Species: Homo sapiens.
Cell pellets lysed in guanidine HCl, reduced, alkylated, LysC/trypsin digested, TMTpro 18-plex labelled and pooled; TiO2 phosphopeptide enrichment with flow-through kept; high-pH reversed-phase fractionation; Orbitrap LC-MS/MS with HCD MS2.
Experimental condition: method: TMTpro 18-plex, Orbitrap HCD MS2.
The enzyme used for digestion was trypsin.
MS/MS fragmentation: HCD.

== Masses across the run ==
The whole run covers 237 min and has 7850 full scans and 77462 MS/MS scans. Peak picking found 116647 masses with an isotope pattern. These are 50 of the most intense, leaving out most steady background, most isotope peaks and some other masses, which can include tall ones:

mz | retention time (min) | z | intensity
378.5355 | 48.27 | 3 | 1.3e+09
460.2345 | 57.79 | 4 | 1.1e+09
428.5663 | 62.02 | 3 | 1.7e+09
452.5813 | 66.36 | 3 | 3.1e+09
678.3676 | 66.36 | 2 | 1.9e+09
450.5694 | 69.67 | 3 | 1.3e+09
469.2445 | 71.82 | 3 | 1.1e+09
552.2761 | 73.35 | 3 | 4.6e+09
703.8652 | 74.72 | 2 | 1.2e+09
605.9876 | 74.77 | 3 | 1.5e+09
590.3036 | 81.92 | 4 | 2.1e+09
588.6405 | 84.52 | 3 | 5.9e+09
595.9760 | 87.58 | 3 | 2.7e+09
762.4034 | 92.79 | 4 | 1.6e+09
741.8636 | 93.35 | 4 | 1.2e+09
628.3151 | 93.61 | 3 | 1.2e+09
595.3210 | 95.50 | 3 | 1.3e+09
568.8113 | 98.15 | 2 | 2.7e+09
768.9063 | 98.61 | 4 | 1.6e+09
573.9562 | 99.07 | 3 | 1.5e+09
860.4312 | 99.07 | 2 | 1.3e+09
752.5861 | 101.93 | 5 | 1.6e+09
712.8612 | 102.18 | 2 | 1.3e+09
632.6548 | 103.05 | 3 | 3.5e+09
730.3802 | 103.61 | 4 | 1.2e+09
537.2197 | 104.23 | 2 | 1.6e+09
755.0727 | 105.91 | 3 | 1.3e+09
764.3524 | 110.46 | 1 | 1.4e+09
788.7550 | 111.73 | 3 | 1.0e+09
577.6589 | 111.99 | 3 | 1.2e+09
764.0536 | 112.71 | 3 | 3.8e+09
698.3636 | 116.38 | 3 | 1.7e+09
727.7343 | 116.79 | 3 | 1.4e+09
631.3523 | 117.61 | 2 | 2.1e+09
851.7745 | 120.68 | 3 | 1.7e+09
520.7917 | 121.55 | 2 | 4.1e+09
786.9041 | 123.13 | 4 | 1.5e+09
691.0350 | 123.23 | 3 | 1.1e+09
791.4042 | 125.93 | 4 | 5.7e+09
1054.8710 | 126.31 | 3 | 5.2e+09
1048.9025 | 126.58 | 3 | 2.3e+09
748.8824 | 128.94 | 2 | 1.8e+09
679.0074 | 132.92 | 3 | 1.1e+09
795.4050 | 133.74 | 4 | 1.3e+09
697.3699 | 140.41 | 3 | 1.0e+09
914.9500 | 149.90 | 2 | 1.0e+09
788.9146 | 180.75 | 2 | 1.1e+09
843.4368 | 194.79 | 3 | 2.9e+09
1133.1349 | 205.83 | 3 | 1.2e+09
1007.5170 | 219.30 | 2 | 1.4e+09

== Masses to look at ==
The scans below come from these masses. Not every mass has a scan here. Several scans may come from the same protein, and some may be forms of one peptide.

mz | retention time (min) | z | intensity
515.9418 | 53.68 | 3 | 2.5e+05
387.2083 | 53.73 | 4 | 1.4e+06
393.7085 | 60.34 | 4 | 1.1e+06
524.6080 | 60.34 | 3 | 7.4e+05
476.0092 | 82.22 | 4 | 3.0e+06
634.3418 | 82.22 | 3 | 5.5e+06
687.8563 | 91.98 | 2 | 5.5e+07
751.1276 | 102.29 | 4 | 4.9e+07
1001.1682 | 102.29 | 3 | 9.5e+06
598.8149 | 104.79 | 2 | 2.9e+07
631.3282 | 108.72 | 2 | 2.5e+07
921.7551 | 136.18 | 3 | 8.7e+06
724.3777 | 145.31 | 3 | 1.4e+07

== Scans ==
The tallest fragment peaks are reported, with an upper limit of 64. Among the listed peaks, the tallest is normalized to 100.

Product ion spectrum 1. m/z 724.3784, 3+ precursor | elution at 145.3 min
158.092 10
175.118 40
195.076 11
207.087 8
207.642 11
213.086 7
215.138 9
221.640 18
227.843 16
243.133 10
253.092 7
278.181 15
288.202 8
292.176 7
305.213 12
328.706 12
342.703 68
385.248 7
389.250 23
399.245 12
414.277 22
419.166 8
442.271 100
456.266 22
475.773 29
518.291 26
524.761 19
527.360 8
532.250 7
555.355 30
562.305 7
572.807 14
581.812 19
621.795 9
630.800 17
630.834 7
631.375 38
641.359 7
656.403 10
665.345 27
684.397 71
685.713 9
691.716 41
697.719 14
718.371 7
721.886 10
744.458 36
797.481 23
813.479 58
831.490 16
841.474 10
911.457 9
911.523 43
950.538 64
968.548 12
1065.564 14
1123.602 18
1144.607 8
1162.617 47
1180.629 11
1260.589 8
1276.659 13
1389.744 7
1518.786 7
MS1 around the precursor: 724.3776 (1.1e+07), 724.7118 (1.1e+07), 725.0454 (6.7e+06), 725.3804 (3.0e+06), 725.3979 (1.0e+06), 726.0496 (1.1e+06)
Candidates, best first:
  [+304.2071]-HLEINPDHS[+79.9663]IIETLR	secure, 99%
Fragment assignments: y1-NH3 (158.092); y1 (175.118); int. PD (213.086); int. TL (215.138); b1++ (221.640); int. LE (243.133); int. DH (253.092); b2++ (278.181); y2 (288.202); cleaved tag (305.213); b3++ (342.703); y3 (389.250); b4++ (399.245); a1 (414.277); b1 (442.271); b5++ (456.266); y8-H3PO4++ (475.773); y4 (518.291); y8++ (524.761); a2 (527.360); b2 (555.355); b7++ (562.305); y10-H3PO4++ (581.812); y10-H2O++ (621.795); y10++ (630.800); b8++ (630.834); y5 (631.375); a3 (656.403); b9-H3PO4++ (665.345); b3 (684.397); prec-H3PO4+++ (691.716); prec-H2O+++ (718.371); b10-H3PO4++ (721.886); y6 (744.458); b4 (797.481); y7-H3PO4 (813.479); y7 (911.457); b5 (911.523); y8-H3PO4 (950.538); y9-H3PO4 (1065.564); b7 (1123.602); y10-H3PO4 (1162.617); y10 (1260.589); y11-H3PO4 (1276.659); y12-H3PO4 (1389.744); y13-H3PO4 (1518.786)

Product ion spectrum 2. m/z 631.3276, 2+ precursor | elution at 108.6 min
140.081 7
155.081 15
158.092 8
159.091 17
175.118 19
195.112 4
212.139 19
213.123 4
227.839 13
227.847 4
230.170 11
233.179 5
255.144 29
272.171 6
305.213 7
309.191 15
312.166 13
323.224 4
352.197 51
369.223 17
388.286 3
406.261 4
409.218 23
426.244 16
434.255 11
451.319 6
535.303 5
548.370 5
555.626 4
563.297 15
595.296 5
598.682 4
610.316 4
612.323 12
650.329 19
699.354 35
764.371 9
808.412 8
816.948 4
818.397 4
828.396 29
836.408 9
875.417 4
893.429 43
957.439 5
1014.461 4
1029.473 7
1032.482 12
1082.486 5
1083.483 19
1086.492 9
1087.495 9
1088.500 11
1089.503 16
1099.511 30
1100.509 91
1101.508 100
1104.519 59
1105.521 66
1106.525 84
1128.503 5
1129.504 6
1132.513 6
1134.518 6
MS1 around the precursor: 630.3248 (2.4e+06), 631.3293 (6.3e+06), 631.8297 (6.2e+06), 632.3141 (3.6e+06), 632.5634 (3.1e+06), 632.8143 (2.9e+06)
Candidates, best first:
  [+304.2071]-EESWGPPR	secure, 99%
Fragment assignments: y1-NH3 (158.092); immonium W (159.091); y1 (175.118); y2-NH3 (255.144); y2 (272.171); cleaved tag (305.213); y3-NH3 (352.197); y3 (369.223); a1 (406.261); y4-NH3 (409.218); y4 (426.244); b1 (434.255); a2 (535.303); b2 (563.297); y5-NH3 (595.296); y5 (612.323); b3 (650.329); y6 (699.354); a4 (808.412); b4-H2O (818.397); y7 (828.396); b4 (836.408); b5-H2O (875.417); b5 (893.429)

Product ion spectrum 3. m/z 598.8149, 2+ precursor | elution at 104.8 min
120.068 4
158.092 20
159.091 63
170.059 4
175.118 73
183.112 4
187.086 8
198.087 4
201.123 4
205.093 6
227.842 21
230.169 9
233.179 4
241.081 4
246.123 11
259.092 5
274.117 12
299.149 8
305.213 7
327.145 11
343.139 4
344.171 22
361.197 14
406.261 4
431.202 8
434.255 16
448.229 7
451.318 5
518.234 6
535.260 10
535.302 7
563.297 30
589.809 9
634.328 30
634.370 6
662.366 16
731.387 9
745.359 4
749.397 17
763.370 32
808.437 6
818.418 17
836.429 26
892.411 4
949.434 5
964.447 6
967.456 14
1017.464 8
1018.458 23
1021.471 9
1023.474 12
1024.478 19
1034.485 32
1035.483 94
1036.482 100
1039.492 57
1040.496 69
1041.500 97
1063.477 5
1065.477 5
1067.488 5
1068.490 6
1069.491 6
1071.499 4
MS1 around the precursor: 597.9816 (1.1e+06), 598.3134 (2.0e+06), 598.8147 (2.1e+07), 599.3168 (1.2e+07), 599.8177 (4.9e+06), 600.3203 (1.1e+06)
Candidates, best first:
  [+304.2071]-EEVSSWR	secure, 99%
Fragment assignments: y1-NH3 (158.092); immonium W (159.091); y1 (175.118); cleaved tag (305.213); y2-NH3 (344.171); y2 (361.197); a1 (406.261); y3-NH3 (431.202); b1 (434.255); y3 (448.229); y4-NH3 (518.234); y4 (535.260); a2 (535.302); b2 (563.297); prec-H2O++ (589.809); y5 (634.328); a3 (634.370); b3 (662.366); b4-H2O (731.387); y6-H2O (745.359); b4 (749.397); y6 (763.370); a5 (808.437); b5-H2O (818.418); b5 (836.429)

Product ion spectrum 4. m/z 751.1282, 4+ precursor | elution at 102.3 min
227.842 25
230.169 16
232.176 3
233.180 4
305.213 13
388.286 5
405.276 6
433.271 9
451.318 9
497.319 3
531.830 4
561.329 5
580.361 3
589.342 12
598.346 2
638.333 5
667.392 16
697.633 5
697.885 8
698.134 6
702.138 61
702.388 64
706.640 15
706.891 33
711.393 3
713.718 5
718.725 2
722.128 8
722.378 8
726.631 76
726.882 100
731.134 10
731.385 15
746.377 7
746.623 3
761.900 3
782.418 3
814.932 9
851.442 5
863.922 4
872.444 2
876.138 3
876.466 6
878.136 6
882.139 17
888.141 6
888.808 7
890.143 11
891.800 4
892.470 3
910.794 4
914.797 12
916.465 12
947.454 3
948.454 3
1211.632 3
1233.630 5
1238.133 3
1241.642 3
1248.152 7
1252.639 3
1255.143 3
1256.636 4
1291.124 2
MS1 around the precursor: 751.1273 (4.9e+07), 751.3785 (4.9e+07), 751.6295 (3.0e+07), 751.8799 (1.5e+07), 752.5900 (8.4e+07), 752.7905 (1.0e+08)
Candidates, best first:
  [+304.2071]-QQK[+304.2071]S[+79.9663]DSEEK[+304.2071]S[+79.9663]DSEK[+304.2071]	secure, 98%
Fragment assignments: cleaved tag (305.213); a1 (405.276); b1 (433.271); y1 (451.318); b3++ (497.319); b4-H3PO4++ (531.830); b2 (561.329); y2 (580.361); b5-H3PO4++ (589.342); b5++ (638.333); y3 (667.392); y7-H3PO4++ (706.891); prec-H3PO4++++ (726.631); prec-H3PO4++++ isotope (726.882); prec-H2O++++ (746.623); b8-H3PO4++ (761.900); y4 (782.418); y9-H3PO4++ (814.932); y5-H3PO4 (851.442); y9++ (863.922); y10-H3PO4++ (872.444)

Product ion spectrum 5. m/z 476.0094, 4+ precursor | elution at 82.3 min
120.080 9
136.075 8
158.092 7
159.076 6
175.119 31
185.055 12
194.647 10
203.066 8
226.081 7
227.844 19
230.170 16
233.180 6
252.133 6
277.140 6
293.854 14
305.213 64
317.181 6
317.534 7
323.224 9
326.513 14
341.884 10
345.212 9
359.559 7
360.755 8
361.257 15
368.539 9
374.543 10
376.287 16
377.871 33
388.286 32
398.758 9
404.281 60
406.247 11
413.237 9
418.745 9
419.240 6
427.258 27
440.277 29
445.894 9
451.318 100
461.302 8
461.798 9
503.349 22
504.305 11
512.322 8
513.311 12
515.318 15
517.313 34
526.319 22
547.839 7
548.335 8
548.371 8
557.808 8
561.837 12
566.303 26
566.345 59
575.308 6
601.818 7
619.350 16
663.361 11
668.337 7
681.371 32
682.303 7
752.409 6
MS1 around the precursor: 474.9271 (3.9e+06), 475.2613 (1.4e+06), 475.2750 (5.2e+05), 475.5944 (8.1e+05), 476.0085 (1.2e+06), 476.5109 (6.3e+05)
Candidates, best first:
  [+304.2071]-VVHRT[+79.9663]ATADDK[+304.2071]	probable, 95%
Fragment assignments: cleaved tag (305.213); b5+++ (326.513); a1 (376.287); b4++ (398.758); b1 (404.281); b5-H3PO4++ (440.277); b9+++ (445.894); y1 (451.318); b2 (503.349); b7-H3PO4++ (526.319); y2-H2O (548.335); b8-H3PO4++ (561.837); b7-H2O++ (566.303); y2 (566.345); b7++ (575.308); b8-H2O++ (601.818); b9-H3PO4++ (619.350); y3-H2O (663.361); b9++ (668.337); y3 (681.371); y4 (752.409)

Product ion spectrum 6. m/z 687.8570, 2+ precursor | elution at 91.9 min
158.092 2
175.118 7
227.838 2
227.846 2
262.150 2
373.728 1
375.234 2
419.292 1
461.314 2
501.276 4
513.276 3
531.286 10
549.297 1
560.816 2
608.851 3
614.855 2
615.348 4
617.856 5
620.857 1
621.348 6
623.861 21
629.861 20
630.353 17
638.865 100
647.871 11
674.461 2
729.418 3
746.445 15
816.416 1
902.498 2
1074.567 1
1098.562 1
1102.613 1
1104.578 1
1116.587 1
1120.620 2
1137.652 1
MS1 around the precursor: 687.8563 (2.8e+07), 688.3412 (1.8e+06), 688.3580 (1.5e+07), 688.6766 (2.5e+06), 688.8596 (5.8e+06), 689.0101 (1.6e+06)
Candidates, best first:
  [+304.2071]-RLGDSS[+79.9663]LSR	favoured, 70%
  [+304.2071]-RLGDS[+79.9663]SLSR	outside chance, 30%
The doubt is over which residue is modified.
Fragment assignments (first sequence): y1-NH3 (158.092); y1 (175.118); y2 (262.150); b4++ (373.728); y3 (375.234); b1 (461.314); y5-H3PO4 (531.286); prec-H3PO4++ (638.865); b4-NH3 (729.418); b4 (746.445); y8-H3PO4 (816.416); b6-H3PO4 (902.498); b8-H3PO4 (1102.613)

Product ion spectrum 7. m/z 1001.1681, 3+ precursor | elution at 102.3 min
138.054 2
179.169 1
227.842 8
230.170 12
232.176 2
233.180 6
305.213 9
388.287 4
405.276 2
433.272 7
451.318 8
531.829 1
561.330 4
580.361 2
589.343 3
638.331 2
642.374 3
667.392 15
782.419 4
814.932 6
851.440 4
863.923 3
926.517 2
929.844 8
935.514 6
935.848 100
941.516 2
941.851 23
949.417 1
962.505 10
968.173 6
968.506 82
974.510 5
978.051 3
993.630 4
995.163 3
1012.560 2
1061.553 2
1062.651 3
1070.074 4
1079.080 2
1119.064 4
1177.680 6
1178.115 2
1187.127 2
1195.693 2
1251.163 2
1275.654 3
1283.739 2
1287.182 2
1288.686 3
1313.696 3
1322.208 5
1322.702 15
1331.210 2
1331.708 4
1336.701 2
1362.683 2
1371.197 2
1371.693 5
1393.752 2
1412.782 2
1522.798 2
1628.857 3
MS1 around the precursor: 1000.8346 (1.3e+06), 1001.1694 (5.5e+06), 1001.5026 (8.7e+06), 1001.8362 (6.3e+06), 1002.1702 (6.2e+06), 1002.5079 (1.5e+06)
The same neutral mass as scan 4, at another charge and at about the same time. The peaks in common include that scan's b1, b2, b5++, y1, y2, y3, y4 and y9++.
Candidates, best first:
  [+304.2071]-QQK[+304.2071]S[+79.9663]DSEEK[+304.2071]S[+79.9663]DSEK[+304.2071]	secure, 99%
Fragment assignments: cleaved tag (305.213); a1 (405.276); b1 (433.272); y1 (451.318); b4-H3PO4++ (531.829); b2 (561.330); y2 (580.361); b5-H3PO4++ (589.343); b5++ (638.331); y6-H3PO4++ (642.374); y3 (667.392); y4 (782.419); y9-H3PO4++ (814.932); y5-H3PO4 (851.440); y9++ (863.923); y5 (949.417); prec-H3PO4+++ (968.506); b9-H3PO4++ (978.051); b3 (993.630); prec-H2O+++ (995.163); b10-H3PO4++ (1061.553); b4-H3PO4 (1062.651); b11-H3PO4++ (1119.064); b5-H3PO4 (1177.680); b5 (1275.654); y6-H3PO4 (1283.739); b6 (1362.683); b7-H3PO4 (1393.752); y7-H3PO4 (1412.782); b8-H3PO4 (1522.798); y9-H3PO4 (1628.857)

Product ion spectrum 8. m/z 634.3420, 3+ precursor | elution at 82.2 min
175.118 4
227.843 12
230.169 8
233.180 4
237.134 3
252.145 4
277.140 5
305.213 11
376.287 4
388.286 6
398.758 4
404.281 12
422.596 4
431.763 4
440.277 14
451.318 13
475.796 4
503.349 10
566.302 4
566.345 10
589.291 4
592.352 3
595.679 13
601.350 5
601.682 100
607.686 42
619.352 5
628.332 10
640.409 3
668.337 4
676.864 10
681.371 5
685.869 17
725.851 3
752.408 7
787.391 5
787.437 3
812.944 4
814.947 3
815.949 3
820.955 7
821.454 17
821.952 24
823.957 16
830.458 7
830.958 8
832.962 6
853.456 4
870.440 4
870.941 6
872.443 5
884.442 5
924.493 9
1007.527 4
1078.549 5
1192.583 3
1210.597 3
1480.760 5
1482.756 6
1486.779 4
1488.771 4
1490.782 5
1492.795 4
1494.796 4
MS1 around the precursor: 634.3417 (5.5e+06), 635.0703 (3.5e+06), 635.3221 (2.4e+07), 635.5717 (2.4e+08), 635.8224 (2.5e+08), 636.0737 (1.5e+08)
Same neutral mass as scan 5, in a different charge state and at about the same time. Shared peaks include that scan's b1, b2, b4++, b9++, y1, y2, y3 and y4.
Candidates, best first:
  [+304.2071]-VVHRT[+79.9663]ATADDK[+304.2071]	secure, 99%
Fragment assignments: int. VH (237.134); cleaved tag (305.213); a1 (376.287); b4++ (398.758); b1 (404.281); b5-H3PO4++ (440.277); y1 (451.318); b6-H3PO4++ (475.796); b2 (503.349); b7-H2O++ (566.302); y2 (566.345); prec-H3PO4+++ (601.682); b9-H3PO4++ (619.352); prec-H2O+++ (628.332); b3 (640.409); b9++ (668.337); b10-H3PO4++ (676.864); y3 (681.371); b10++ (725.851); y4 (752.408); y5 (853.456); y6 (924.493); y7-H3PO4 (1007.527)

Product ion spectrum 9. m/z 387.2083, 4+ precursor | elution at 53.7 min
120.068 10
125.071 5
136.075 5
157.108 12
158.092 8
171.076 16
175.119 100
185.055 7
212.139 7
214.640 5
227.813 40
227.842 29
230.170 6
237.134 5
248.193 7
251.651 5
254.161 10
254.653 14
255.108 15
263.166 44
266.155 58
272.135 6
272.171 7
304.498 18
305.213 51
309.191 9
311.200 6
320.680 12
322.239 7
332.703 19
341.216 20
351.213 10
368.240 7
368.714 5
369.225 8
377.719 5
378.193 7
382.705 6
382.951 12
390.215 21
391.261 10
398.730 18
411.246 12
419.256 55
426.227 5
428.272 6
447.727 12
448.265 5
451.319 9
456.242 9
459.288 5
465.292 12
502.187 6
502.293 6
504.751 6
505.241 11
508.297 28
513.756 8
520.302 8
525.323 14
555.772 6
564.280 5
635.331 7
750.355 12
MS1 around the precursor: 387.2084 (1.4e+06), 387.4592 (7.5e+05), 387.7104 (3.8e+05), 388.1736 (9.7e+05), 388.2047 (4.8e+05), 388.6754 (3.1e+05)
Candidates, best first:
  [+304.2071]-NTDDDRPPRR	secure, 99%
Fragment assignments: y1-H2O (157.108); y1-NH3 (158.092); y1 (175.119); y3++ (214.640); y5+++ (227.813); int. RP (254.161); y4-NH3++ (254.653); y4++ (263.166); y6+++ (266.155); int. DR (272.135); y7+++ (304.498); cleaved tag (305.213); y5-NH3++ (332.703); y5++ (341.216); int. RPP (351.213); prec-H2O++++ (382.705); prec-NH3++++ (382.951); y6-NH3++ (390.215); a1 (391.261); y6++ (398.730); y3-NH3 (411.246); b1 (419.256); y3 (428.272); y7-NH3++ (447.727); y7++ (456.242); int. DDDR (502.187); b2-H2O (502.293); y8-H2O++ (504.751); y8-NH3++ (505.241); y4-NH3 (508.297); y8++ (513.756); b2 (520.302); y4 (525.323); y9-NH3++ (555.772); y9++ (564.280); b3 (635.331); b4 (750.355)

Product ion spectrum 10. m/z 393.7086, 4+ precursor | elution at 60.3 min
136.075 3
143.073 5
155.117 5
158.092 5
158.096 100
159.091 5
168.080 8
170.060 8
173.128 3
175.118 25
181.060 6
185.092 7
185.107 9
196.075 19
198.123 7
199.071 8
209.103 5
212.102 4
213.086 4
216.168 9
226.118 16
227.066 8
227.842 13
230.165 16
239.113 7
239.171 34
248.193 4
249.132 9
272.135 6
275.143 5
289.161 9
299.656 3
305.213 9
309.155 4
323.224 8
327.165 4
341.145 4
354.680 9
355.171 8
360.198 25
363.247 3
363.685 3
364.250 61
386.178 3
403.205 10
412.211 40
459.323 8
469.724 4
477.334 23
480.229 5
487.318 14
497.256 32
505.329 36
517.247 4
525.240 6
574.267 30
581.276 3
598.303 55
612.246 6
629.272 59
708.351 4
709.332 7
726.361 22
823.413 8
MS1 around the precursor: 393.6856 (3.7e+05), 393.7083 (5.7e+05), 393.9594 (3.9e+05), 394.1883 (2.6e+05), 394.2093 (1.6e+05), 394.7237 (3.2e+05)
Candidates, best first:
  [+304.2071]-SLEDPQTHANR	secure, 99%
Fragment assignments: y1-NH3 (158.092); y1 (175.118); int. DP-CO (185.092); int. PQ-CO (198.123); int. HA (209.103); int. DP (213.086); int. PQ (226.118); int. TH (239.113); y4++ (249.132); y2-NH3 (272.135); y7+++ (275.143); y2 (289.161); y5++ (299.656); cleaved tag (305.213); int. PQT-H2O (309.155); int. PQT (327.165); int. DPQ (341.145); y6-H2O++ (354.680); y6-NH3++ (355.171); y3 (360.198); y6++ (363.685); a1 (364.250); y7-H2O++ (403.205); y7++ (412.211); y8++ (469.724); a2 (477.334); y4-NH3 (480.229); b2-H2O (487.318); y4 (497.256); b2 (505.329); y9-H2O++ (525.240); y5-NH3 (581.276); y5 (598.303); y6-H2O (708.351); y6-NH3 (709.332); y6 (726.361); y7 (823.413)

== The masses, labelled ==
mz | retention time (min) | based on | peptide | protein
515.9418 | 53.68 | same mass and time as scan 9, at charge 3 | [+304.2071]-NTDDDRPPRR | EIF3A
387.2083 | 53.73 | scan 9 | [+304.2071]-NTDDDRPPRR | EIF3A
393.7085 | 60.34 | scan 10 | [+304.2071]-SLEDPQTHANR | HSP90AA1
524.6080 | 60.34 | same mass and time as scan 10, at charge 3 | [+304.2071]-SLEDPQTHANR | HSP90AA1
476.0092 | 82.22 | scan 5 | [+304.2071]-VVHRT[+79.9663]ATADDK[+304.2071] | BTF3 (or a close relative)
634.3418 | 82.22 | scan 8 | [+304.2071]-VVHRT[+79.9663]ATADDK[+304.2071] | BTF3 (or a close relative)
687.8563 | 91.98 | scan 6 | [+304.2071]-RLGDSS[+79.9663]LSR (site uncertain) | EIF3A
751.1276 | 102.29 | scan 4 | [+304.2071]-QQK[+304.2071]S[+79.9663]DSEEK[+304.2071]S[+79.9663]DSEK[+304.2071] | SEC62
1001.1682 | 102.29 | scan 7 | [+304.2071]-QQK[+304.2071]S[+79.9663]DSEEK[+304.2071]S[+79.9663]DSEK[+304.2071] | SEC62
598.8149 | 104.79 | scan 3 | [+304.2071]-EEVSSWR | EIF3A
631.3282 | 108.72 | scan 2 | [+304.2071]-EESWGPPR | EIF3A
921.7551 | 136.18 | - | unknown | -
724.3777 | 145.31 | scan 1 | [+304.2071]-HLEINPDHS[+79.9663]IIETLR | HSP90AA1

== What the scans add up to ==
- Scans 1 and 10: 2 peptides of Heat shock protein HSP 90-alpha (HSP90AA1, P07900). These scans cover residues 633-647 and 677-687 of its 732 residues.
- Scans 2, 3, 6 and 9: 4 peptides of Eukaryotic translation initiation factor 3 subunit A (EIF3A, Q14152). These scans cover residues 877-885, 991-1000, 1186-1193 and 1305-1311 of its 1382 residues.